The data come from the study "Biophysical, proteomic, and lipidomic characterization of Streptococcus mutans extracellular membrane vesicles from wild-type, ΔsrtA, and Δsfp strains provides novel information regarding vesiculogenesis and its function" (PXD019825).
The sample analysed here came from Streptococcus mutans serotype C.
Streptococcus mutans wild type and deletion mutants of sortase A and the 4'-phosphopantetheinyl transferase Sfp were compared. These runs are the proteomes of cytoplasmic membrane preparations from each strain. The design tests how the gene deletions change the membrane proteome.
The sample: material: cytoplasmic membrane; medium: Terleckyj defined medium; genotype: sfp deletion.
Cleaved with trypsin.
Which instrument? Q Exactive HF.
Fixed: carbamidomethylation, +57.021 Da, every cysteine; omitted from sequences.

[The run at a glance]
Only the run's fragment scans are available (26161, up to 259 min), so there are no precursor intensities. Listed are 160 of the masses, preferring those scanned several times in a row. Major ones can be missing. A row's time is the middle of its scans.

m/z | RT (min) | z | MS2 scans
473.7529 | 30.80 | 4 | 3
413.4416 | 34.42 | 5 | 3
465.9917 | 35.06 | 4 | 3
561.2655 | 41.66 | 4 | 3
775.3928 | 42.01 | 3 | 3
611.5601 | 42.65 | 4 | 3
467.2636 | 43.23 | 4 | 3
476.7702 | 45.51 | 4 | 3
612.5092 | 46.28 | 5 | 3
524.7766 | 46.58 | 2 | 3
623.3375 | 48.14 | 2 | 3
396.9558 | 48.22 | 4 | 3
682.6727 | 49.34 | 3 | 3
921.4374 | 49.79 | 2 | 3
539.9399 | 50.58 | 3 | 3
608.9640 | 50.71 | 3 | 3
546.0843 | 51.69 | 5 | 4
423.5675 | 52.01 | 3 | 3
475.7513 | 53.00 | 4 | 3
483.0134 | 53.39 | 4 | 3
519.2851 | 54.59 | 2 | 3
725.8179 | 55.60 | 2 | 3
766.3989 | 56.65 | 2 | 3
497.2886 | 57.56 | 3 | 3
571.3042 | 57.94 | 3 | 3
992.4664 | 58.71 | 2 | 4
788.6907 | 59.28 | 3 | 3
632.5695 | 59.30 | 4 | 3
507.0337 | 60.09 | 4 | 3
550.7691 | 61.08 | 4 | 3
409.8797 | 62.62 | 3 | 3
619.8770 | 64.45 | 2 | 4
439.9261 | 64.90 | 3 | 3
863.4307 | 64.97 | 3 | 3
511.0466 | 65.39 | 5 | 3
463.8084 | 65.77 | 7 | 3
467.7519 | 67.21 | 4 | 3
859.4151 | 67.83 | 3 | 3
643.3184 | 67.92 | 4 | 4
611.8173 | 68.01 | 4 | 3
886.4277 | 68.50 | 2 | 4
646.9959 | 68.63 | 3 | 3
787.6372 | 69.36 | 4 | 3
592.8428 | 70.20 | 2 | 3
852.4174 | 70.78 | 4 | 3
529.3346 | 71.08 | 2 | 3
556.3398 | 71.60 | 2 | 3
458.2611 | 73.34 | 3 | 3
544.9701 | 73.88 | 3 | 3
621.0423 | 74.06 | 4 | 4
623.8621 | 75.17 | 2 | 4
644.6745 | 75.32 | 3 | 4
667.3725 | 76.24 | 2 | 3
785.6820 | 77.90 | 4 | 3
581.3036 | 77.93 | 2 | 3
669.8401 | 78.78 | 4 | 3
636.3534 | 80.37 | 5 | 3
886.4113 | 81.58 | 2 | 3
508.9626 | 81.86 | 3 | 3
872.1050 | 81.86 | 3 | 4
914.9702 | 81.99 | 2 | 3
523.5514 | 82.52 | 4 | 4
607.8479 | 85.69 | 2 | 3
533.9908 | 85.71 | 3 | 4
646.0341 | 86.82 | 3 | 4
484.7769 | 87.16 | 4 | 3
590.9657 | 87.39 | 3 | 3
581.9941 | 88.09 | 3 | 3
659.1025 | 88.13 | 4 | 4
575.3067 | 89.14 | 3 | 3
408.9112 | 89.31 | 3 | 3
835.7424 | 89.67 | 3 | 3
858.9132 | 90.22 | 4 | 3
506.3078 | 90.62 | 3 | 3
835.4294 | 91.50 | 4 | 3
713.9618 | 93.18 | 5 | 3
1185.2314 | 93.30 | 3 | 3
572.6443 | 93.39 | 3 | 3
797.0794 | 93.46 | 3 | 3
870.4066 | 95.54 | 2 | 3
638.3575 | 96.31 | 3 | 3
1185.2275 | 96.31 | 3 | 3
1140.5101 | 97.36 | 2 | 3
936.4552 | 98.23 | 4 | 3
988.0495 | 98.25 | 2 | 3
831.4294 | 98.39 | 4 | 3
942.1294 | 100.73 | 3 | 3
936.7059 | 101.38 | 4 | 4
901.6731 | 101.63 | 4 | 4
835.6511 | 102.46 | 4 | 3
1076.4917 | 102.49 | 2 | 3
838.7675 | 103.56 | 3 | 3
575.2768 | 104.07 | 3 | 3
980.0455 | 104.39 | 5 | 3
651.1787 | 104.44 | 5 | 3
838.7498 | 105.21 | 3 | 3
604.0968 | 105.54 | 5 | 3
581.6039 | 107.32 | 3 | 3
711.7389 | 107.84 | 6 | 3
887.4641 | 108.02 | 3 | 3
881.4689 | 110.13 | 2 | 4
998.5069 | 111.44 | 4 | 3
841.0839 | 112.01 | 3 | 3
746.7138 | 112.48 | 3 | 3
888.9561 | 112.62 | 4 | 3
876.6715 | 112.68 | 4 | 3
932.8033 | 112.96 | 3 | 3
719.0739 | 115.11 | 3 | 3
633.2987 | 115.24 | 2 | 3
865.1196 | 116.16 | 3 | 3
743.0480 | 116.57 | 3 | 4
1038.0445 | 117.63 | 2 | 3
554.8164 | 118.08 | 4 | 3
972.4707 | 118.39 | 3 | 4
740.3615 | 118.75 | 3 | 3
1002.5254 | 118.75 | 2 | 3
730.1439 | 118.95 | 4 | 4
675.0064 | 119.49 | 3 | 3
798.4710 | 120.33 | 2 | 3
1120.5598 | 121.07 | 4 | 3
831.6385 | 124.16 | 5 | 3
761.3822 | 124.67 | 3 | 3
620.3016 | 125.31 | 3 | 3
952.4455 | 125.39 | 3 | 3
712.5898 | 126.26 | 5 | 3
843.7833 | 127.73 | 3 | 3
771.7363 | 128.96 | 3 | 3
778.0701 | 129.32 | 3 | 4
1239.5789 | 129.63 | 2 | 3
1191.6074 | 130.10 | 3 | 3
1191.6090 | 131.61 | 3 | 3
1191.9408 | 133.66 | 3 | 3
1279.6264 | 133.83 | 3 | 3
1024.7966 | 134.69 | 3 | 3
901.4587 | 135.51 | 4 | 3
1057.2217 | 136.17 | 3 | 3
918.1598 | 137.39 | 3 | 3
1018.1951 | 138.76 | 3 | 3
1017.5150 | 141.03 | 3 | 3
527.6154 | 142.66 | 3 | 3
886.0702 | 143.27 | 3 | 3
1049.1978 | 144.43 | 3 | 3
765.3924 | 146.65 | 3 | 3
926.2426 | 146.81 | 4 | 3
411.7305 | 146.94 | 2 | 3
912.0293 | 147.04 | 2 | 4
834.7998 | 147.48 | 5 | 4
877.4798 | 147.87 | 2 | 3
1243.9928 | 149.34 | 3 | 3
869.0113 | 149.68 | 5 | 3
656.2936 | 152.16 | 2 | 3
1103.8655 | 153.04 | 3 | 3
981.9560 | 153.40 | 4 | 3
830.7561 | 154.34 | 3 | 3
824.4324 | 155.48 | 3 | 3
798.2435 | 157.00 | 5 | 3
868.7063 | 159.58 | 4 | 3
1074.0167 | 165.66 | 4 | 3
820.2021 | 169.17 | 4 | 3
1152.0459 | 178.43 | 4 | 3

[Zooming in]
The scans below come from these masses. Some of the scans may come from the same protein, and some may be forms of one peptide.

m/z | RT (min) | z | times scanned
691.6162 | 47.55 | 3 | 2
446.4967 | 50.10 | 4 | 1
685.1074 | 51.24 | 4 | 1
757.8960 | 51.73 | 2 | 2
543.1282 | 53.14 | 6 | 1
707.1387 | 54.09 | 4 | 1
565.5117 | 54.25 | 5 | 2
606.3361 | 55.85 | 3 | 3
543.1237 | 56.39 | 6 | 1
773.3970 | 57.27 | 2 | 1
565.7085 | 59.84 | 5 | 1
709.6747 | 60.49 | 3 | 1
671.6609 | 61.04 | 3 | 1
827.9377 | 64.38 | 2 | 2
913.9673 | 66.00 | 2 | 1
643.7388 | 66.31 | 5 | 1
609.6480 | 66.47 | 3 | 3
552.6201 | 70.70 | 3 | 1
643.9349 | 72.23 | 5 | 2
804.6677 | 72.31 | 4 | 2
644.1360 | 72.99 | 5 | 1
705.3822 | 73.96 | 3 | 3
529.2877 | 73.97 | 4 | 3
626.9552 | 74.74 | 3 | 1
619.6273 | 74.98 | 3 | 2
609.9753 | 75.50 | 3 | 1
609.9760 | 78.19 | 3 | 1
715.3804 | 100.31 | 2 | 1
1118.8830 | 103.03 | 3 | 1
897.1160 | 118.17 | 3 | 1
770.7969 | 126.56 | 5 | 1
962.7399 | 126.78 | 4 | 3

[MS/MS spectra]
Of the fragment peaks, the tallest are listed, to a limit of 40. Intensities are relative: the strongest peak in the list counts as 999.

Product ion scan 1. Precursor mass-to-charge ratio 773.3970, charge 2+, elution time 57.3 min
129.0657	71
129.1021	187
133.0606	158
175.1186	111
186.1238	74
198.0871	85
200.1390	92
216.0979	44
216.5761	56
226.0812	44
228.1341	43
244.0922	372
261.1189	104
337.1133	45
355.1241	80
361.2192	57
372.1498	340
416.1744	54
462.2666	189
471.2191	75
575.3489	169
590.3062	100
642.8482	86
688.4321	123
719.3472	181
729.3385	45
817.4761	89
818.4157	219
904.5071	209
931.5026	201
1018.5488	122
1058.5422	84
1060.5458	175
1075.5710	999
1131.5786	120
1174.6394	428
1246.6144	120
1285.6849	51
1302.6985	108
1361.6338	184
Interpretation: N(+0.98)QQVGNSEIITSVR
Estimated probability: 0.65
Not ruled out: NQ(+0.98)QVGNSEIITSVR (0.35)
Positional isomers that this scan does not fully resolve.
Annotated peaks (top candidate): 175.1186 y1 | 200.1390 int. QV-28 | 216.0979 a2 | 226.0812 b2-18 | 228.1341 int. QV | 244.0922 b2 | 355.1241 b3-17 | 361.2192 y3 | 372.1498 b3 | 462.2666 y4 | 471.2191 b4 | 575.3489 y5 | 642.8482 y12-18(2+) | 688.4321 y6 | 817.4761 y7 | 904.5071 y8 | 1018.5488 y9 | 1058.5422 y10-17 | 1075.5710 y10 | 1174.6394 y11 | 1302.6985 y12

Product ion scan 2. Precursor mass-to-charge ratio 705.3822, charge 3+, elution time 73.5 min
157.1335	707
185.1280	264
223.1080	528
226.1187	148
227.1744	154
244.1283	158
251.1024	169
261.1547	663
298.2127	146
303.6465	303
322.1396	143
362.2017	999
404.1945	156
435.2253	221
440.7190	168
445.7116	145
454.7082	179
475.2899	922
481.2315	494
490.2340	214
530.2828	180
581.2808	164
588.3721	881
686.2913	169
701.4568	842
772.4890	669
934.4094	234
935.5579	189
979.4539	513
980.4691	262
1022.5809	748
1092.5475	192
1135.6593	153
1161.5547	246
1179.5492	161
Interpretation: KYTHYNTALSYALLLTNK
Estimated probability: 0.99
Annotated peaks: 157.1335 int. AL-28 | 185.1280 int. AL | 223.1080 int. SY-28 | 227.1744 int. LL | 244.1283 y2-17 | 251.1024 int. SY | 261.1547 y2 | 298.2127 int. ALL | 322.1396 int. SYA | 362.2017 y3 | 404.1945 b6(2+) | 435.2253 int. ALSY | 445.7116 b7-18(2+) | 454.7082 b7(2+) | 475.2899 y4 | 481.2315 b8-18(2+) | 490.2340 b8(2+) | 581.2808 b10-18(2+) | 588.3721 y5 | 701.4568 y6 | 772.4890 y7 | 935.5579 y8 | 979.4539 b8 | 1022.5809 y9 | 1092.5475 b9 | 1135.6593 y10 | 1161.5547 b10-18

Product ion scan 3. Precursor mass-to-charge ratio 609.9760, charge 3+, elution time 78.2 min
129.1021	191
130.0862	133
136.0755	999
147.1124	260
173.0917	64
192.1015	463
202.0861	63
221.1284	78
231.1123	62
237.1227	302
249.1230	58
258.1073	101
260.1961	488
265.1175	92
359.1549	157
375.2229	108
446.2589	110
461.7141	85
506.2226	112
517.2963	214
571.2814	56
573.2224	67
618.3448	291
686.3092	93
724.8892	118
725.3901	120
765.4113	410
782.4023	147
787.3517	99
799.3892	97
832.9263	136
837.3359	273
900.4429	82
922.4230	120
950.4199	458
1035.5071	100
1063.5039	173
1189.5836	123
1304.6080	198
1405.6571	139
Interpretation: YTN(+0.98)DRGELIFTAADIK
Estimated probability: 0.90
Annotated peaks: 129.1021 y1-18 | 130.0862 y1-17 | 136.0755 Y immonium | 147.1124 y1 | 173.0917 int. TA | 221.1284 int. FT-28 | 231.1123 int. FT-18 | 237.1227 a2 | 249.1230 int. FT | 258.1073 int. AAD | 260.1961 y2 | 265.1175 b2 | 359.1549 int. TAAD | 375.2229 y3 | 446.2589 y4 | 517.2963 y5 | 618.3448 y6 | 724.8892 y13(2+) | 725.3901 y13(2+) M+1 | 765.4113 y7 | 782.4023 y14(2+) | 832.9263 y15(2+) | 837.3359 b7 | 922.4230 a8 | 950.4199 b8 | 1035.5071 a9 | 1063.5039 b9

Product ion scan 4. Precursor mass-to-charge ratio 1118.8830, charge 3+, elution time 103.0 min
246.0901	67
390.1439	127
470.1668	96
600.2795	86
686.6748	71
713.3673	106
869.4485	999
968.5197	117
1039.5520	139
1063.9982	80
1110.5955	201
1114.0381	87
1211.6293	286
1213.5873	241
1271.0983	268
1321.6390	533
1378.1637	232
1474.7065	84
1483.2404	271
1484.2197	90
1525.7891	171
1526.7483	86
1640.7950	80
Interpretation: SGMNPLITN(+0.98)SLVNRTDDNAETAAVPSYSFIR
Estimated probability: 0.60
Not ruled out: SGMNPLITNSLVNRTDDN(+0.98)AETAAVPSYSFIR (0.15); SGMNPLITNSLVN(+0.98)RTDDNAETAAVPSYSFIR (0.10)
Positional isomers that this scan does not fully resolve.
Annotated peaks (top candidate): 246.0901 int. MN | 390.1439 b4 | 470.1668 b5-17 | 600.2795 b6 | 713.3673 b7 | 869.4485 y7 | 968.5197 y8 | 1039.5520 y9 | 1063.9982 y19(2+) | 1110.5955 y10 | 1114.0381 b21-18(2+) | 1211.6293 y11 | 1213.5873 y22(2+) | 1271.0983 y23(2+) | 1321.6390 y24(2+) | 1378.1637 y25(2+) | 1474.7065 y27-17(2+) | 1483.2404 y27(2+) | 1525.7891 y14 | 1640.7950 y15

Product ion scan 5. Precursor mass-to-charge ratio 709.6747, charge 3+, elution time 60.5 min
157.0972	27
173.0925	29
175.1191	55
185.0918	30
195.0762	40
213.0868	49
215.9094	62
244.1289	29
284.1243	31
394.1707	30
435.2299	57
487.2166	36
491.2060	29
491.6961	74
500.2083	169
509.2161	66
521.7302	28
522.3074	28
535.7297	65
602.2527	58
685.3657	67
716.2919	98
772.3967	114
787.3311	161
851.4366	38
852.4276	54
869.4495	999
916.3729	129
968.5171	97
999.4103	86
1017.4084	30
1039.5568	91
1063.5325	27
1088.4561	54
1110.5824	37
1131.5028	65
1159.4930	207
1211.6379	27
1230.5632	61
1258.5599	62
Interpretation: NRTDDNAETAAVPSYSFIR
Estimated probability: 0.99
Annotated peaks: 157.0972 int. PS-28 | 173.0925 int. TA | 175.1191 y1 | 185.0918 int. PS | 244.1289 int. TAA | 394.1707 b7(2+) | 435.2299 y7(2+) | 487.2166 b4 | 500.2083 b9-18(2+) | 509.2161 b9(2+) | 522.3074 y4 | 535.7297 b10-18(2+) | 602.2527 b5 | 685.3657 y5 | 716.2919 b6 | 772.3967 y6 | 787.3311 b7 | 851.4366 y7-18 | 852.4276 y7-17 | 869.4495 y7 | 916.3729 b8 | 968.5171 y8 | 999.4103 b9-18 | 1017.4084 b9 | 1039.5568 y9 | 1088.4561 b10 | 1110.5824 y10 | 1131.5028 a11 | 1159.4930 b11 | 1211.6379 y11 | 1230.5632 a12 | 1258.5599 b12

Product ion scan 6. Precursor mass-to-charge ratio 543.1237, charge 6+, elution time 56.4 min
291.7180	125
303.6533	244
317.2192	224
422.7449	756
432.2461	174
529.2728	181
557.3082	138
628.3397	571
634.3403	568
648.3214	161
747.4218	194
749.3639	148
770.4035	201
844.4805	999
Interpretation: ASDRVVVNMGAAHKNQAYRPLLLTTDN(+0.98)GIK
Estimated probability: 0.60
Annotated peaks: 317.2192 y3 | 432.2461 y4 | 529.2728 b5 | 628.3397 b6 | 648.3214 y6 | 749.3639 y7

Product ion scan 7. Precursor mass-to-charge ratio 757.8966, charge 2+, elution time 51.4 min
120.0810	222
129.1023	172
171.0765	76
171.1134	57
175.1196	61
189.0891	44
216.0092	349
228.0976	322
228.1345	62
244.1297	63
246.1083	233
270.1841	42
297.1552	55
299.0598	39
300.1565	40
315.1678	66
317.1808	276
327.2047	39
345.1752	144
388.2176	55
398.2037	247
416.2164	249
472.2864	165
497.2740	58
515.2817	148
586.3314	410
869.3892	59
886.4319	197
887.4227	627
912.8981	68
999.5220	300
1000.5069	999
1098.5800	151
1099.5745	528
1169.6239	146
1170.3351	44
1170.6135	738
Interpretation: TSGVAVIEGN(+0.98)NPSLR
Estimated probability: 0.95
Annotated peaks: 171.0765 b2-18 | 171.1134 int. VA | 175.1196 y1 | 189.0891 b2 | 228.0976 b3-18 | 228.1345 int. GVA | 244.1297 int. SGV | 246.1083 b3 | 270.1841 int. VAV | 300.1565 int. IEG | 315.1678 int. SGVA | 317.1808 a4 | 327.2047 int. GVAV | 345.1752 b4 | 388.2176 a5 | 398.2037 b5-18 | 416.2164 b5 | 472.2864 y4 | 497.2740 b6-18 | 515.2817 b6 | 586.3314 y5 | 887.4227 y8 | 1000.5069 y9 | 1099.5745 y10 | 1170.6135 y11

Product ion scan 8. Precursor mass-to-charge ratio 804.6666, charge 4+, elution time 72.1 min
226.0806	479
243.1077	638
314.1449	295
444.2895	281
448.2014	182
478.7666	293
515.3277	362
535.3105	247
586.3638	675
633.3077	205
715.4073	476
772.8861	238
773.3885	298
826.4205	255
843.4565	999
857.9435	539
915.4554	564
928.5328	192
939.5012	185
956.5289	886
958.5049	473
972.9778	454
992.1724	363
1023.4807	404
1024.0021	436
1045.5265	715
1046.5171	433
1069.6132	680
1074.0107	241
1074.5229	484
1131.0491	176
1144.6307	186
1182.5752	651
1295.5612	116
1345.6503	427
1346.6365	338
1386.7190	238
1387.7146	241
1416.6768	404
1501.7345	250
Interpretation: NQAYRPLLLTTDN(+0.98)GIKAYHSDQEAAGLVR
Estimated probability: 0.98
Annotated peaks: 226.0806 b2-17 | 243.1077 b2 | 314.1449 b3 | 444.2895 y4 | 478.7666 b8(2+) | 515.3277 y5 | 535.3105 b9(2+) | 586.3638 y6 | 633.3077 b5 | 715.4073 y7 | 772.8861 y14(2+) | 773.3885 y14(2+) M+1 | 826.4205 b7-17 | 843.4565 b7 | 857.9435 y16(2+) | 915.4554 y17(2+) | 928.5328 a8 | 939.5012 b8-17 | 956.5289 b8 | 958.5049 y9 | 972.9778 y18(2+) | 1023.4807 y19(2+) | 1045.5265 y10 | 1069.6132 b9 | 1074.0107 y20(2+) | 1182.5752 y11 | 1345.6503 y12 | 1386.7190 b12 | 1387.7146 b12 M+1 | 1416.6768 y13

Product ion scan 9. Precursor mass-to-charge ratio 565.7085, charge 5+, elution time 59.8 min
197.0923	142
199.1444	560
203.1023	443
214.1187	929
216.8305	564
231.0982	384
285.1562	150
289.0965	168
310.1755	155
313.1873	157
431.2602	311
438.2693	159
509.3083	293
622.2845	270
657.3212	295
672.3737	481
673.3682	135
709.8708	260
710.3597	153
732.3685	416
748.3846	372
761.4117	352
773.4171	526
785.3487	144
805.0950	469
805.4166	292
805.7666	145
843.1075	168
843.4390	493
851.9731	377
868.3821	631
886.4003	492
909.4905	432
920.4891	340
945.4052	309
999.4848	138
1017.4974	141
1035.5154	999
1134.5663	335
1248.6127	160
Interpretation: VVVNMGAAHKN(+0.98)QAYRPLLLTTDNGIK
Estimated probability: 0.75
Not ruled out: VVVNMGAAHKNQ(+0.98)AYRPLLLTTDNGIK (0.10)
Positional isomers that this scan does not fully resolve.
Annotated peaks (top candidate): 199.1444 b2 | 285.1562 int. NGI | 313.1873 int. VVN | 431.2602 y4 | 748.3846 y7 | 761.4117 y21(3+) | 805.0950 y22(3+) | 843.1075 y23(3+) | 843.4390 y23(3+) M+1 | 851.9731 y15(2+) | 909.4905 y16(2+)

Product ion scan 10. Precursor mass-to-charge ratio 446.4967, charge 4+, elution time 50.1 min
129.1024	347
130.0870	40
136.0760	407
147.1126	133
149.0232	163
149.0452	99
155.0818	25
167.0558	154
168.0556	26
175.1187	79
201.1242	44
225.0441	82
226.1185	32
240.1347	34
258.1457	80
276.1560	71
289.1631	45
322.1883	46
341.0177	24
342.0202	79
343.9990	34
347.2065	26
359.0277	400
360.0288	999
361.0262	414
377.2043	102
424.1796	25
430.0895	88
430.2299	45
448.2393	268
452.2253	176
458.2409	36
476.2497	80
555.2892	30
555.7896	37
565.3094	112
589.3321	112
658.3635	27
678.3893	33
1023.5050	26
Interpretation: KAFEIYNKDLLATEK
Estimated probability: 0.99
Annotated peaks: 129.1024 y1-18 | 130.0870 y1-17 | 136.0760 Y immonium | 147.1126 y1 | 258.1457 y2-18 | 276.1560 y2 | 347.2065 b3 | 377.2043 y3 | 430.2299 y4-18 | 448.2393 y4 | 458.2409 b4-18 | 476.2497 b4 | 555.2892 b9(2+) | 555.7896 b9(2+) M+1 | 589.3321 b5

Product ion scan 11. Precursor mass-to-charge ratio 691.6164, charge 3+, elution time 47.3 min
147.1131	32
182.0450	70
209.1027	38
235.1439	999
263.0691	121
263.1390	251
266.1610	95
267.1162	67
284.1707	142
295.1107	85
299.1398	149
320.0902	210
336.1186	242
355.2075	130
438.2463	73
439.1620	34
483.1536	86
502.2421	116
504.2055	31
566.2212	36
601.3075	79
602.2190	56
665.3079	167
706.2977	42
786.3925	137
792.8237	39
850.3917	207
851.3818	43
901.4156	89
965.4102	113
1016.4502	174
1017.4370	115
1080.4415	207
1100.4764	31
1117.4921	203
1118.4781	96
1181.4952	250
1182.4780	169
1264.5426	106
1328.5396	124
Interpretation: VYYGDM(+15.99)FTDDGQYM(+15.99)AHK
Estimated probability: 0.99
Annotated peaks: 147.1131 y1 | 209.1027 int. AH | 235.1439 a2 | 263.0691 int. DM(+15.99) | 263.1390 b2 | 266.1610 y2-18 | 267.1162 int. M(+15.99)F-28 | 284.1707 y2 | 295.1107 int. M(+15.99)F | 320.0902 int. GDM(+15.99) | 336.1186 int. YGD | 355.2075 y3 | 438.2463 y4-64 | 439.1620 int. QYM(+15.99) | 483.1536 int. YGDM(+15.99) | 502.2421 y4 | 601.3075 y5-64 | 665.3079 y5 | 786.3925 y7-64 | 850.3917 y7 | 901.4156 y8-64 | 965.4102 y8 | 1016.4502 y9-64 | 1080.4415 y9 | 1117.4921 y10-64 | 1181.4952 y10 | 1328.5396 y11

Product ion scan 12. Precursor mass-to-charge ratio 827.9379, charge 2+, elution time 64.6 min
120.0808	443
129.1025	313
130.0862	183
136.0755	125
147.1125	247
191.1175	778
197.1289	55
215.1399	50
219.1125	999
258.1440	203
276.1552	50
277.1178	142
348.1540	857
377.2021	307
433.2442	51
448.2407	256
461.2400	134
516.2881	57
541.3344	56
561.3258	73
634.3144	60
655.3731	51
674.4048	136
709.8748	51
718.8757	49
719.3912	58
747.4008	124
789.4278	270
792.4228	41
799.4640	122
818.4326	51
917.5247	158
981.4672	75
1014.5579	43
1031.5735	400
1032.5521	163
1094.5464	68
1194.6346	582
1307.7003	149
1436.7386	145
Against scan 10, the neutral mass is about 128.10 Da lighter. The peaks in common include scan 10's y1, y2, y3 and y4. Shifted by that mass: scan 10's b3 to 219.1125 (b2 here), b4 to 348.1540 (b3 here), b5 to 461.2400 (b4 here).
Interpretation: AFEIYNKDLLATEK
Estimated probability: 0.99
Annotated peaks: 120.0808 F immonium | 129.1025 y1-18 | 130.0862 y1-17 | 136.0755 Y immonium | 147.1125 y1 | 191.1175 a2 | 219.1125 b2 | 258.1440 y2-18 | 276.1552 y2 | 277.1178 int. FE | 348.1540 b3 | 377.2021 y3 | 433.2442 a4 | 448.2407 y4 | 461.2400 b4 | 516.2881 y9(2+) | 561.3258 y5 | 674.4048 y6 | 709.8748 y12-18(2+) | 718.8757 y12(2+) | 789.4278 y7 | 792.4228 y13(2+) | 917.5247 y8 | 981.4672 b8 | 1014.5579 y9-17 | 1031.5735 y9 | 1094.5464 b9 | 1194.6346 y10 | 1307.7003 y11 | 1436.7386 y12

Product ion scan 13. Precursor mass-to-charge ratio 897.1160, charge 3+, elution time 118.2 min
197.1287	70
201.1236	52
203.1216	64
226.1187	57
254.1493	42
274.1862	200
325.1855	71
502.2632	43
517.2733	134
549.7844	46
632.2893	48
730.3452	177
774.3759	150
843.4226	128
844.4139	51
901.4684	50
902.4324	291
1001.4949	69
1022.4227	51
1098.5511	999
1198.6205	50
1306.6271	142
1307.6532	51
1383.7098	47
Interpretation: GYANPQVSGYLGVWVPVGAAADQDVR
Estimated probability: 0.90
Annotated peaks: 197.1287 int. VP | 226.1187 int. PQ | 254.1493 int. PVG | 274.1862 y2 | 325.1855 int. PQV | 517.2733 y4 | 549.7844 y11(2+) | 632.2893 y5 | 730.3452 b7 | 774.3759 y7 | 902.4324 y9 | 1001.4949 y10 | 1098.5511 y11 | 1306.6271 b13 | 1307.6532 y25-18(2+) | 1383.7098 y13

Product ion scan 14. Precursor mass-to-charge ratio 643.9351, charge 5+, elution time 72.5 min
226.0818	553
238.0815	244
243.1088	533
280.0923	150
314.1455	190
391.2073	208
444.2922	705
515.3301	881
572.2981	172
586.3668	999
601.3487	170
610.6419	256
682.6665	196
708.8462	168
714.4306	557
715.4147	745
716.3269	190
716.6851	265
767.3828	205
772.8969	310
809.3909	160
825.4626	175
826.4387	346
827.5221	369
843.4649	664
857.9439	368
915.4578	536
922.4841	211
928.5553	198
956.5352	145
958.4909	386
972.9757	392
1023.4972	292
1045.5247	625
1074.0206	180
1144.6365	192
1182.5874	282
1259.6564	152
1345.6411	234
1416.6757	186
Same neutral mass as scan 8, in a different charge state and at about the same time. The peaks in common include that scan's y12, y13, y14(2+), y16(2+), y17(2+), y18(2+), y19(2+) and y20(2+).
Interpretation: NQAYRPLLLTTDN(+0.98)GIKAYHSDQEAAGLVR
Estimated probability: 0.98
Annotated peaks: 226.0818 b2-17 | 243.1088 b2 | 314.1455 b3 | 391.2073 int. AYR | 444.2922 y4 | 515.3301 y5 | 572.2981 y16(3+) | 586.3668 y6 | 610.6419 y17(3+) | 682.6665 y19(3+) | 708.8462 y13(2+) | 715.4147 y7 | 772.8969 y14(2+) | 825.4626 y8-18 | 826.4387 y8-17 | 843.4649 y8 | 857.9439 y16(2+) | 915.4578 y17(2+) | 956.5352 b8 | 958.4909 y9 | 972.9757 y18(2+) | 1023.4972 y19(2+) | 1045.5247 y10 | 1074.0206 y20(2+) | 1182.5874 y11 | 1345.6411 y12 | 1416.6757 y13

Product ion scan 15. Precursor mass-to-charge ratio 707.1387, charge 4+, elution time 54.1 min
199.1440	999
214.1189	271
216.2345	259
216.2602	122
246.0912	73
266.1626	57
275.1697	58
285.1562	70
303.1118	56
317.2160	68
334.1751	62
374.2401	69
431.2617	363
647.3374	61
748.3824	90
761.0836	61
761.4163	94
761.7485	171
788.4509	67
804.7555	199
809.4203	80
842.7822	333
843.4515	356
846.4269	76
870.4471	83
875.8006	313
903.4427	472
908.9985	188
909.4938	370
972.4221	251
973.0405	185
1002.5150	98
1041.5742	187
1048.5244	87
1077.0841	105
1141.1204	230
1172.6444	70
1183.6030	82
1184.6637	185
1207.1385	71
Interpretation: VVVNMGAAHKNQAYRPLLLTTDNGIK as its M+2 isotope
Estimated probability: 0.85
Annotated peaks: 199.1440 b2 | 214.1189 int. VN | 246.0912 int. NM | 266.1626 int. HK | 285.1562 int. NGI | 303.1118 int. NMG | 317.2160 y3 | 431.2617 y4 | 647.3374 y6 | 748.3824 y7 | 761.0836 y21(3+) | 761.4163 y21(3+) M+1 | 761.7485 y21(3+) M+2 | 804.7555 y22(3+) | 842.7822 y23(3+) | 843.4515 y8-18 | 875.8006 y24(3+) | 908.9985 y16(2+) | 909.4938 y16(2+) M+1 | 973.0405 y17(2+) | 1041.5742 y18(2+) | 1077.0841 y19(2+) | 1141.1204 y21(2+)

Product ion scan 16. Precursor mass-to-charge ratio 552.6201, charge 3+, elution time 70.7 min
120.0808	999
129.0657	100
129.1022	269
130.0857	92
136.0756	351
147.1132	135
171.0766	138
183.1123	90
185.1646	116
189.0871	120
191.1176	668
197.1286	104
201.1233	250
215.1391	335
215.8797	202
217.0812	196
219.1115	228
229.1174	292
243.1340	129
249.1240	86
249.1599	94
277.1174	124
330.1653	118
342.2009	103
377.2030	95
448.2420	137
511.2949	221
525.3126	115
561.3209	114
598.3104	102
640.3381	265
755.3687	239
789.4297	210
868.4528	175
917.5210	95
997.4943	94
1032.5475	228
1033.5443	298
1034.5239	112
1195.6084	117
Compared with scan 12, this peptide measures about 0.98 Da heavier. The peaks in common include scan 12's b2, y1, y3, y4, y5, y7 and y8. Moved by the same mass: that scan's y9 to 1032.5475, y10 to 1195.6084.
Interpretation: AFEIYN(+0.98)KDLLATEK
Estimated probability: 0.99
Annotated peaks: 120.0808 F immonium | 129.1022 y1-18 | 130.0857 y1-17 | 136.0756 Y immonium | 147.1132 y1 | 191.1176 a2 | 201.1233 int. DL-28 | 215.1391 int. EI-28 | 219.1115 b2 | 229.1174 int. DL | 243.1340 int. EI | 249.1240 int. FE-28 | 277.1174 int. FE | 342.2009 int. DLL | 377.2030 y3 | 448.2420 y4 | 561.3209 y5 | 598.3104 y10(2+) | 640.3381 b11(2+) | 755.3687 b13(2+) | 789.4297 y7 | 917.5210 y8 | 1032.5475 y9 | 1195.6084 y10

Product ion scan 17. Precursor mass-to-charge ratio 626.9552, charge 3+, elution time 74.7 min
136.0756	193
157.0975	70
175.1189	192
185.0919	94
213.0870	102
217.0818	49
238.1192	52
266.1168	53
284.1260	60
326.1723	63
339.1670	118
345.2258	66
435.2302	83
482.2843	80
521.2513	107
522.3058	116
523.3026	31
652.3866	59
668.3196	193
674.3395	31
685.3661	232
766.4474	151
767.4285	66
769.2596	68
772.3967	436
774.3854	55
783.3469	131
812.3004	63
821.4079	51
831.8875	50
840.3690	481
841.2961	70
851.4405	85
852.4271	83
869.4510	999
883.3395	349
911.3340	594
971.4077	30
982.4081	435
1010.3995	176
Against scan 5, this peptide measures about 248.16 Da lighter. Recurring here: scan 5's y1, y4, y5, y6, y7 and y7(2+). Moved by the same mass: scan 5's b9 to 769.2596 (b7 here), b11 to 911.3340 (b9 here), b12 to 1010.3995 (b10 here).
Interpretation: TDDNAETAAVPSYSFIR + a sodium ion in place of a proton (+21.982 Da) (site open)
Estimated probability: 0.90
Annotated peaks: 136.0756 Y immonium | 157.0975 int. PS-28 | 175.1189 y1 | 185.0919 int. PS | 217.0818 b2 | 435.2302 y7(2+) | 522.3058 y4 | 685.3661 y5 | 769.2596 b7 | 772.3967 y6 | 831.8875 y15(2+) | 851.4405 y7-18 | 852.4271 y7-17 | 869.4510 y7 | 883.3395 a9 | 911.3340 b9 | 982.4081 a10 | 1010.3995 b10

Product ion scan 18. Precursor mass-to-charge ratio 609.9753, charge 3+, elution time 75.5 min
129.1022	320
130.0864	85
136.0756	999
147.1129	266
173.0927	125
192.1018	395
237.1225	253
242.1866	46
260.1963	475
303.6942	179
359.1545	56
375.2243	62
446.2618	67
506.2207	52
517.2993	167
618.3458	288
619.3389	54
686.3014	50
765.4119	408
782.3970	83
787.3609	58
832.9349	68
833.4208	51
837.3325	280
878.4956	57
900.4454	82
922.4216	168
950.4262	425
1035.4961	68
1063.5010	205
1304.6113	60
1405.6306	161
The same precursor as scan 3, but 3 min earlier. The peaks in common include scan 3's y2, y3, y4, y5, y6, y7, y14(2+) and y15(2+).
Interpretation: YTN(+0.98)DRGELIFTAADIK
Estimated probability: 0.90
Annotated peaks: 129.1022 y1-18 | 130.0864 y1-17 | 136.0756 Y immonium | 147.1129 y1 | 173.0927 int. TA | 237.1225 a2 | 242.1866 y2-18 | 260.1963 y2 | 359.1545 int. TAAD | 375.2243 y3 | 446.2618 y4 | 517.2993 y5 | 618.3458 y6 | 765.4119 y7 | 782.3970 y14(2+) | 832.9349 y15(2+) | 837.3325 b7 | 878.4956 y8 | 922.4216 a8 | 950.4262 b8 | 1063.5010 b9

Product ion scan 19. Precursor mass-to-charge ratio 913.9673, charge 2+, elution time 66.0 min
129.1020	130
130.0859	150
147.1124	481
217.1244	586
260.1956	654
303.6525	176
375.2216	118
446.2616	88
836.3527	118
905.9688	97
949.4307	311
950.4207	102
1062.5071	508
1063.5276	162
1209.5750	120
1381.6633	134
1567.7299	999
Compared with scan 18, this peptide measures about 0.98 Da lighter. Recurring here: scan 18's y1, y2, y3 and y4. Moved by the same mass: that scan's b7 to 836.3527, b8 to 949.4307, b9 to 1062.5071.
Interpretation: YTNDRGELIFTAADIK
Estimated probability: 0.99
Annotated peaks: 129.1020 y1-18 | 130.0859 y1-17 | 147.1124 y1 | 260.1956 y2 | 375.2216 y3 | 446.2616 y4 | 836.3527 b7 | 949.4307 b8 | 1062.5071 b9 | 1209.5750 b10 | 1381.6633 b12 | 1567.7299 b14

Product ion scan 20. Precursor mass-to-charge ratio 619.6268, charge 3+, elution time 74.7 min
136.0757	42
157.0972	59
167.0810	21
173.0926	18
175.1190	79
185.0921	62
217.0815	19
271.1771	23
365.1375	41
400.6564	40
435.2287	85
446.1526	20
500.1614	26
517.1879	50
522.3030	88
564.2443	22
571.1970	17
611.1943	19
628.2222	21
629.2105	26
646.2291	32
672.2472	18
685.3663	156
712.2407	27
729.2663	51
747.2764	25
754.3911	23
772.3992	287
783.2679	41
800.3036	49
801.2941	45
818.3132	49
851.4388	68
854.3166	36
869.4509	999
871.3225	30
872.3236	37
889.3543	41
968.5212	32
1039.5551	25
Relative to scan 17, this peptide measures about 21.99 Da lighter. The peaks in common include that scan's b2, y1, y4, y5, y6, y7 and y7(2+). Shifted by that mass: scan 17's b7 to 747.2764, b9 to 889.3543.
Interpretation: TDDNAETAAVPSYSFIR
Estimated probability: 0.99
Annotated peaks: 136.0757 Y immonium | 157.0972 int. PS-28 | 167.0810 int. PS-18 | 173.0926 int. TA | 175.1190 y1 | 185.0921 int. PS | 217.0815 b2 | 271.1771 y2-17 | 435.2287 y7(2+) | 446.1526 b4 | 500.1614 b5-17 | 517.1879 b5 | 522.3030 y4 | 628.2222 b6-18 | 629.2105 b6-17 | 646.2291 b6 | 685.3663 y5 | 729.2663 b7-18 | 747.2764 b7 | 754.3911 y6-18 | 772.3992 y6 | 800.3036 b8-18 | 801.2941 b8-17 | 818.3132 b8 | 851.4388 y7-18 | 869.4509 y7 | 872.3236 b9-17 | 889.3543 b9 | 968.5212 y8 | 1039.5551 y9

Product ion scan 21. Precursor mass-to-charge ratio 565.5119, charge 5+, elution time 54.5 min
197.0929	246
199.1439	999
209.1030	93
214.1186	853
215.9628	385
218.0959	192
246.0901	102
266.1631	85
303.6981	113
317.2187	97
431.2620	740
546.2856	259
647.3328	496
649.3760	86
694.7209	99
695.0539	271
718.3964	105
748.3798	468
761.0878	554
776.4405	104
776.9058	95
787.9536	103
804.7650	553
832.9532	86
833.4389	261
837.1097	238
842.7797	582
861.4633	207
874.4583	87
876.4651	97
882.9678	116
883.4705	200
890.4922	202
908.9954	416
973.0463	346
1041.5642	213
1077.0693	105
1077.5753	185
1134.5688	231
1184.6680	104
Interpretation: VVVNMGAAHKNQAYRPLLLTTDNGIK
Estimated probability: 0.99
Annotated peaks: 199.1439 b2 | 209.1030 int. AH | 214.1186 int. VN | 218.0959 int. NM-28 | 246.0901 int. NM | 266.1631 int. HK | 317.2187 y3 | 431.2620 y4 | 546.2856 y5 | 647.3328 y6 | 694.7209 y18(3+) | 718.3964 y19(3+) | 748.3798 y7 | 761.0878 y21(3+) | 787.9536 y14(2+) | 804.7650 y22(3+) | 842.7797 y23(3+) | 861.4633 y8 | 908.9954 y16(2+) | 973.0463 y17(2+) | 1041.5642 y18(2+) | 1184.6680 y11

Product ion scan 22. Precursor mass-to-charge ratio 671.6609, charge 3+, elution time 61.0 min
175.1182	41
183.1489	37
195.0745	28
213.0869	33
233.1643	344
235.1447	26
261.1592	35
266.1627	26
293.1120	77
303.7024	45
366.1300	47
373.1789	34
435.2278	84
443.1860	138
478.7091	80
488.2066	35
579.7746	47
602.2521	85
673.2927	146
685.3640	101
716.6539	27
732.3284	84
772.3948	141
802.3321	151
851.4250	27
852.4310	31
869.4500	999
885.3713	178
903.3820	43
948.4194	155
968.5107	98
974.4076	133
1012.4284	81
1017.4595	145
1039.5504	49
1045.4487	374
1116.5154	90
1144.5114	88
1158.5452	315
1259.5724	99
Relative to scan 5, the neutral mass is about 114.04 Da lighter. The peaks in common include that scan's y1, y5, y6, y7, y7(2+), y8 and y9. Moved by the same mass: that scan's b4 to 373.1789 (b3 here), b5 to 488.2066 (b4 here), b6 to 602.2521 (b5 here), b7 to 673.2927 (b6 here), b8 to 802.3321 (b7 here).
Interpretation: RTDDNAETAAVPSYSFIR
Estimated probability: 0.99
Annotated peaks: 175.1182 y1 | 233.1643 int. FI-28 | 261.1592 int. FI | 293.1120 b5-17(2+) | 373.1789 b3 | 435.2278 y7(2+) | 443.1860 b8-18(2+) | 478.7091 b9-18(2+) | 488.2066 b4 | 602.2521 b5 | 673.2927 b6 | 685.3640 y5 | 772.3948 y6 | 802.3321 b7 | 851.4250 y7-18 | 852.4310 y7-17 | 869.4500 y7 | 885.3713 b8-18 | 903.3820 b8 | 968.5107 y8 | 974.4076 b9 | 1017.4595 a10 | 1039.5504 y9 | 1045.4487 b10 | 1116.5154 a11 | 1144.5114 b11

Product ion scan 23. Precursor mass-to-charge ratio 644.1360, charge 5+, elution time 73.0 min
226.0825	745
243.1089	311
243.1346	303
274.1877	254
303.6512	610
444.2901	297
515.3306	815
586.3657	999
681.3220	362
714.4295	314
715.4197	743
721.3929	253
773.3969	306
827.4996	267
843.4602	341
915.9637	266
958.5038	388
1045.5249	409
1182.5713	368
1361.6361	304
Interpretation: NQAYRPLLLTTDN(+0.98)GIKAYHSDQEAAGLVR as its M+1 isotope
Estimated probability: 0.75
Not ruled out: NQAYRPLLLTTDNGIKAYHSDQEAAGLVR as its M+2 isotope (0.15)
Deamidation and a 13C precursor both add about 1 Da.
Annotated peaks (top candidate): 226.0825 b2-17 | 243.1089 b2 | 274.1877 y2 | 444.2901 y4 | 515.3306 y5 | 586.3657 y6 | 715.4197 y7 | 843.4602 b7 | 958.5038 y9 | 1045.5249 y10 | 1182.5713 y11

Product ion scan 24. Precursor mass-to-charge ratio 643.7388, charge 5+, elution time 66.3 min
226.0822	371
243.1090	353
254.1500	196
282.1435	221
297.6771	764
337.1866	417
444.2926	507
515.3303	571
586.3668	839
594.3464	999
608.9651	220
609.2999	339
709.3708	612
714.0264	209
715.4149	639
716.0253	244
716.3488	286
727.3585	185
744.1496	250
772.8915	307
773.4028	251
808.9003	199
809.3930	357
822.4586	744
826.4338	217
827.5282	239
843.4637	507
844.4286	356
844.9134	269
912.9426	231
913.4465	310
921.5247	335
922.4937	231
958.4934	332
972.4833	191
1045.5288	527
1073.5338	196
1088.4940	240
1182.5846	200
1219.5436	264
Against scan 8, the neutral mass is about 0.98 Da lighter. Shared peaks include scan 8's y4, y5, y6, y7, y9, y10, y11 and y14(2+). Shifted by that mass, divided by the ion's charge: scan 8's y18(2+) to 972.4833, y20(2+) to 1073.5338.
Interpretation: NQAYRPLLLTTDNGIKAYHSDQEAAGLVR
Estimated probability: 0.90
Annotated peaks: 226.0822 b2-17 | 243.1090 b2 | 444.2926 y4 | 515.3303 y5 | 586.3668 y6 | 715.4149 y7 | 716.0253 y20(3+) | 772.8915 y14(2+) | 958.4934 y9 | 972.4833 y18(2+) | 1045.5288 y10 | 1073.5338 y20(2+) | 1182.5846 y11
Likely interfering peptide: EGLMTTIHAYTGDQMVLDGPHRK [z=4] - 594.3464 y5 | 709.3708 y6 | 822.4586 y7 | 921.5247 y8

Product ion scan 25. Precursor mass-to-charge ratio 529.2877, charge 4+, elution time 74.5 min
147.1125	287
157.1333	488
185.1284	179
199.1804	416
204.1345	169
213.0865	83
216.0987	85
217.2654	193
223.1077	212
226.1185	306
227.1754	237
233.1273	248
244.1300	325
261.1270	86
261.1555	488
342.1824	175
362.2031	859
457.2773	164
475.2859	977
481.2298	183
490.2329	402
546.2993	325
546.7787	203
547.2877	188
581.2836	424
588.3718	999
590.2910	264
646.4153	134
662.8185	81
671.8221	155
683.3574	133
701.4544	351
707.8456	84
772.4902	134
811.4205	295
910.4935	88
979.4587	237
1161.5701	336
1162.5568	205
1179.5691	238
The same neutral mass as scan 2, at another charge. The peaks in common include scan 2's b8, b8(2+), y2, y3, y4, y5, y6 and y7.
Interpretation: KYTHYNTALSYALLLTNK
Estimated probability: 0.99
Annotated peaks: 147.1125 y1 | 157.1333 int. AL-28 | 185.1284 int. AL | 199.1804 int. LL-28 | 216.0987 int. NT | 227.1754 int. LL | 244.1300 y2-17 | 261.1555 y2 | 362.2031 y3 | 457.2773 y4-18 | 475.2859 y4 | 481.2298 b8-18(2+) | 490.2329 b8(2+) | 546.7787 b9(2+) | 547.2877 b14(3+) | 581.2836 b10-18(2+) | 588.3718 y5 | 590.2910 b10(2+) | 662.8185 b11-18(2+) | 671.8221 b11(2+) | 701.4544 y6 | 772.4902 y7 | 811.4205 b14-18(2+) | 979.4587 b8 | 1161.5701 b10-18 | 1162.5568 b10-17 | 1179.5691 b10

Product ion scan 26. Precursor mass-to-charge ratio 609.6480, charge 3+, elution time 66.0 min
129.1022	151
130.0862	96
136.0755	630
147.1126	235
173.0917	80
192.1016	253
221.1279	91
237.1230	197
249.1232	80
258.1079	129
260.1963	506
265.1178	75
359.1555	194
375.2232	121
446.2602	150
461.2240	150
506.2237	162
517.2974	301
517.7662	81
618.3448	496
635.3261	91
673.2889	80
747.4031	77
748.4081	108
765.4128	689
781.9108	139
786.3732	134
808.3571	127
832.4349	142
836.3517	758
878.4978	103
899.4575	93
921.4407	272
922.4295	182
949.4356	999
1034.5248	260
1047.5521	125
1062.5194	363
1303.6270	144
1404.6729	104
Same neutral mass as scan 19, at another charge and at about the same time. Recurring here: scan 19's b7, b8, b9, y1, y2, y3 and y4.
Interpretation: YTNDRGELIFTAADIK
Estimated probability: 0.99
Annotated peaks: 129.1022 y1-18 | 130.0862 y1-17 | 136.0755 Y immonium | 147.1126 y1 | 173.0917 int. TA | 221.1279 int. FT-28 | 237.1230 a2 | 249.1232 int. FT | 258.1079 int. AAD | 260.1963 y2 | 265.1178 b2 | 359.1555 int. TAAD | 375.2232 y3 | 446.2602 y4 | 517.2974 y5 | 618.3448 y6 | 747.4031 y7-18 | 765.4128 y7 | 781.9108 y14(2+) | 808.3571 a7 | 832.4349 y15(2+) | 836.3517 b7 | 878.4978 y8 | 921.4407 a8 | 949.4356 b8 | 1034.5248 a9 | 1062.5194 b9

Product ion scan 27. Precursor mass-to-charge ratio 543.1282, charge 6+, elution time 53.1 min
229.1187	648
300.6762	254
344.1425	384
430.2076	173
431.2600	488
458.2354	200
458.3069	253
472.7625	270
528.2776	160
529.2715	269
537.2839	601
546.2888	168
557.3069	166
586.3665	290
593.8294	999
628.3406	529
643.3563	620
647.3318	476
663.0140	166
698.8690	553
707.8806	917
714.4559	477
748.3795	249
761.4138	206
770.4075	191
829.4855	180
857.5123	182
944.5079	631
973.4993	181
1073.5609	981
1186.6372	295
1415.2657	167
Interpretation: ASDRVVVNMGAAHKNQAYRPLLLTTDNGIK as its M+1 isotope
Estimated probability: 0.55
Annotated peaks: 430.2076 b4 | 431.2600 y4 | 458.2354 int. SDRV | 528.2776 y5-18 | 529.2715 b5 | 546.2888 y5 | 628.3406 b6 | 647.3318 y6 | 748.3795 y7

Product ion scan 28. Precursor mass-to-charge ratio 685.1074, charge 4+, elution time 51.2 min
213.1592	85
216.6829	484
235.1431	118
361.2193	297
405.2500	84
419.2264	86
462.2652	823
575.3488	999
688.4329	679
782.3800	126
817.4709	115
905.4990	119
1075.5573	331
Interpretation: IKYVSGGQAMRN(+0.98)QQVGNSEIITSVR as its M+1 isotope
Estimated probability: 0.45
Not ruled out: IKYVSGGQAMRNQQ(+0.98)VGNSEIITSVR as its M+1 isotope (0.10); IKYVSGGQAMRNQ(+0.98)QVGNSEIITSVR as its M+1 isotope (0.10); IKYVSGGQ(+0.98)AMRNQQVGNSEIITSVR as its M+1 isotope (0.10)
Annotated peaks (top candidate): 361.2193 y3 | 405.2500 b3 | 462.2652 y4 | 575.3488 y5 | 688.4329 y6 | 817.4709 y7 | 1075.5573 y10

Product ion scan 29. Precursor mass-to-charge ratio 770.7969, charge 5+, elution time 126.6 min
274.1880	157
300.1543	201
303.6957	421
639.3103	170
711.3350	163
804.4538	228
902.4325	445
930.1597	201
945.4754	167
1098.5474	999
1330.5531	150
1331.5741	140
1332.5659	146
Interpretation: GELIFTAADIKGYAN(+0.98)PQVSGYLGVWVPVGAAADQDVR as its M+1 isotope
Estimated probability: 0.30
Not ruled out: GELIFTAADIKGYANPQVSGYLGVWVPVGAAADQDVR as its M+2 isotope (0.20); GELIFTAADIKGYANPQ(+0.98)VSGYLGVWVPVGAAADQDVR as its M+1 isotope (0.05)
Deamidation and a 13C precursor both add about 1 Da.
Annotated peaks (top candidate): 274.1880 y2 | 300.1543 b3 | 902.4325 y9 | 945.4754 b18(2+) | 1098.5474 y11

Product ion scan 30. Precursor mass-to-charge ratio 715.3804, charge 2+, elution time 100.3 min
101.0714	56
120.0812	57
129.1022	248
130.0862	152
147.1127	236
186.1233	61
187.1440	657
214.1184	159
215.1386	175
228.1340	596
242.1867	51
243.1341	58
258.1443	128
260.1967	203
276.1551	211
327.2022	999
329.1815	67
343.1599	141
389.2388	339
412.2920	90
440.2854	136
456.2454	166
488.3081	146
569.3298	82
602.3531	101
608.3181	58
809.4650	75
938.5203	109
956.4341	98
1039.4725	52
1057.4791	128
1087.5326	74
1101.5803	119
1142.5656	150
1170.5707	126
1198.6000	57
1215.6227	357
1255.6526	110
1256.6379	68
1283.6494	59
Interpretation: TINYEAIETLLK with a sodium ion in place of a proton (+21.982 Da); the site is not settled
Estimated probability: 0.90
Annotated peaks: 129.1022 y1-18 | 130.0862 y1-17 | 147.1127 y1 | 187.1440 a2 | 215.1386 b2 | 242.1867 y2-18 | 260.1967 y2 | 329.1815 b3 | 608.3181 y10(2+) | 938.5203 y8 | 956.4341 b8 | 1039.4725 b9-18 | 1057.4791 b9 | 1101.5803 y9 | 1142.5656 a10 | 1170.5707 b10 | 1198.6000 y10-17 | 1215.6227 y10 | 1255.6526 a11 | 1283.6494 b11

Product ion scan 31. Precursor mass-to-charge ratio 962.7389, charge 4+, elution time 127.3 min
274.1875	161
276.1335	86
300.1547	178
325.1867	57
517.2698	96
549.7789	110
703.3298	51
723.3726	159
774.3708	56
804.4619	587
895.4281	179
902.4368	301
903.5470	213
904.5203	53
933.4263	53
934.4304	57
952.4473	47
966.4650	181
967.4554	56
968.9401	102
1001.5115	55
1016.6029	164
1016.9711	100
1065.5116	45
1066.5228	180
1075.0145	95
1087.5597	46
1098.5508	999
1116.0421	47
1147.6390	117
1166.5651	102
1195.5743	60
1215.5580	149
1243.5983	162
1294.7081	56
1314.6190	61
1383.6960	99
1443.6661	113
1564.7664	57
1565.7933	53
Relative to scan 13, this peptide measures about 1158.60 Da heavier. Shared peaks include that scan's y2, y4, y7, y9, y10, y11, y11(2+) and y13.
Interpretation: GELIFTAADIKGYANPQVSGYLGVWVPVGAAADQDVR
Estimated probability: 0.90
Annotated peaks: 274.1875 y2 | 300.1547 b3 | 325.1867 int. PQV | 517.2698 y4 | 549.7789 y11(2+) | 703.3298 y6 | 774.3708 y7 | 902.4368 y9 | 1001.5115 y10 | 1098.5508 y11 | 1383.6960 y13

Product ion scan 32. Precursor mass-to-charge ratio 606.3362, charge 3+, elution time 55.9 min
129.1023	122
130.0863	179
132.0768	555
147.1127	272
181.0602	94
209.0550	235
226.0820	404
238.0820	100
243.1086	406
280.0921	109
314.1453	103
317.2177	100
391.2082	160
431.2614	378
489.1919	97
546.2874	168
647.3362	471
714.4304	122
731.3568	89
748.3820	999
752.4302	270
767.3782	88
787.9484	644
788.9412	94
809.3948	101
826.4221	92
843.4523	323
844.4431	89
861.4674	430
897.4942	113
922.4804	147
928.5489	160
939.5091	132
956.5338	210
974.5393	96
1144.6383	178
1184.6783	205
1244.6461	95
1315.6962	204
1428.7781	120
Against scan 21, this peptide measures about 1006.54 Da lighter. The peaks in common include that scan's y3, y4, y5, y6, y7, y8, y11 and y14(2+).
Interpretation: NQAYRPLLLTTDNGIK
Estimated probability: 0.99
Annotated peaks: 129.1023 y1-18 | 130.0863 y1-17 | 147.1127 y1 | 226.0820 b2-17 | 243.1086 b2 | 314.1453 b3 | 317.2177 y3 | 391.2082 int. AYR | 431.2614 y4 | 546.2874 y5 | 647.3362 y6 | 731.3568 y7-17 | 748.3820 y7 | 752.4302 y13(2+) | 787.9484 y14(2+) | 826.4221 b7-17 | 843.4523 b7 | 844.4431 y8-17 | 861.4674 y8 | 939.5091 b8-17 | 956.5338 b8 | 1184.6783 y11

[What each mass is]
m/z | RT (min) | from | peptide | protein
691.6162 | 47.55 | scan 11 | VYYGDM(+15.99)FTDDGQYM(+15.99)AHK | gtfB (or a close relative)
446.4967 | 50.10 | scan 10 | KAFEIYNKDLLATEK | gtfB (or a close relative)
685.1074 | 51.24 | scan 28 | IKYVSGGQAMRN(+0.98)QQVGNSEIITSVR as its M+1 isotope (only a guess) | gtfB (or a close relative), if the peptide is right
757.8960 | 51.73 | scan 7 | TSGVAVIEGN(+0.98)NPSLR | gtfB (or a close relative)
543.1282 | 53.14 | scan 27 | ASDRVVVNMGAAHKNQAYRPLLLTTDNGIK as its M+1 isotope (uncertain) | gtfB (or a close relative), if the peptide is right
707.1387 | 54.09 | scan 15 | VVVNMGAAHKNQAYRPLLLTTDNGIK as its M+2 isotope | gtfB (or a close relative)
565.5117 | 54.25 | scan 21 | VVVNMGAAHKNQAYRPLLLTTDNGIK | gtfB (or a close relative)
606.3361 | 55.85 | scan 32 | NQAYRPLLLTTDNGIK | gtfB (or a close relative)
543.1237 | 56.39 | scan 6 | ASDRVVVNMGAAHKNQAYRPLLLTTDN(+0.98)GIK (uncertain) | gtfB (or a close relative), if the peptide is right
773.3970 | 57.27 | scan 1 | N(+0.98)QQVGNSEIITSVR (site uncertain) | gtfB (or a close relative)
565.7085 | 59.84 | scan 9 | VVVNMGAAHKN(+0.98)QAYRPLLLTTDNGIK (uncertain) | gtfB (or a close relative), if the peptide is right
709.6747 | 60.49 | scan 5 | NRTDDNAETAAVPSYSFIR | gtfB (or a close relative)
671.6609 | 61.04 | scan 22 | RTDDNAETAAVPSYSFIR | gtfB (or a close relative)
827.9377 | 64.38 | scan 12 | AFEIYNKDLLATEK | gtfB (or a close relative)
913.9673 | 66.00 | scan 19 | YTNDRGELIFTAADIK | gtfB (or a close relative)
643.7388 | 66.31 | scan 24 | NQAYRPLLLTTDNGIKAYHSDQEAAGLVR | gtfB (or a close relative)
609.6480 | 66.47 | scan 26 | YTNDRGELIFTAADIK | gtfB (or a close relative)
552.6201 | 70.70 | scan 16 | AFEIYN(+0.98)KDLLATEK | gtfB (or a close relative)
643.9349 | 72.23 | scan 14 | NQAYRPLLLTTDN(+0.98)GIKAYHSDQEAAGLVR | gtfB (or a close relative)
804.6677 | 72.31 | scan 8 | NQAYRPLLLTTDN(+0.98)GIKAYHSDQEAAGLVR | gtfB (or a close relative)
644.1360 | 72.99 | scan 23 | NQAYRPLLLTTDN(+0.98)GIKAYHSDQEAAGLVR as its M+1 isotope (uncertain) | gtfB (or a close relative)
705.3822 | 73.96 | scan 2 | KYTHYNTALSYALLLTNK | gtfB (or a close relative)
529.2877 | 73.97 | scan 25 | KYTHYNTALSYALLLTNK | gtfB (or a close relative)
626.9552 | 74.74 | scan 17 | TDDNAETAAVPSYSFIR with a sodium ion in place of a proton (+21.982 Da); the site is not settled | gtfB (or a close relative)
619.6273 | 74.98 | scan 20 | TDDNAETAAVPSYSFIR | gtfB (or a close relative)
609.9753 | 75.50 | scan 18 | YTN(+0.98)DRGELIFTAADIK | gtfB (or a close relative)
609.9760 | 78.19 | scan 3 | YTN(+0.98)DRGELIFTAADIK | gtfB (or a close relative)
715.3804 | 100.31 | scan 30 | TINYEAIETLLK, carrying a sodium ion in place of a proton (+21.982 Da) at an undetermined site | gtfB (or a close relative)
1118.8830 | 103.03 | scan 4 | SGMNPLITN(+0.98)SLVNRTDDNAETAAVPSYSFIR (site uncertain) | gtfB (or a close relative)
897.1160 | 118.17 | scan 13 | GYANPQVSGYLGVWVPVGAAADQDVR | gtfB (or a close relative)
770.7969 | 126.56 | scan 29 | GELIFTAADIKGYAN(+0.98)PQVSGYLGVWVPVGAAADQDVR as its M+1 isotope (only a guess) | gtfB (or a close relative), if the peptide is right
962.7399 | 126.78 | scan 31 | GELIFTAADIKGYANPQVSGYLGVWVPVGAAADQDVR | gtfB (or a close relative)

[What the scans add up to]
- Scans 1, 2, 3, 4, 5, 7, 8, 10, 11, 12, 13, 14, 15, 16, 17, 18, 19, 20, 21, 22, 23, 24, 25, 26, 30, 31 and 32: 17 peptides of Glucosyltransferase-I (gtfB, P08987). These scans cover residues 529-559, 593-625, 631-659, 673-686, 704-718 and 725-805 of its 1476 residues. Each could also come from a close relative. Scans 6, 9, 27, 28 and 29 may belong here too.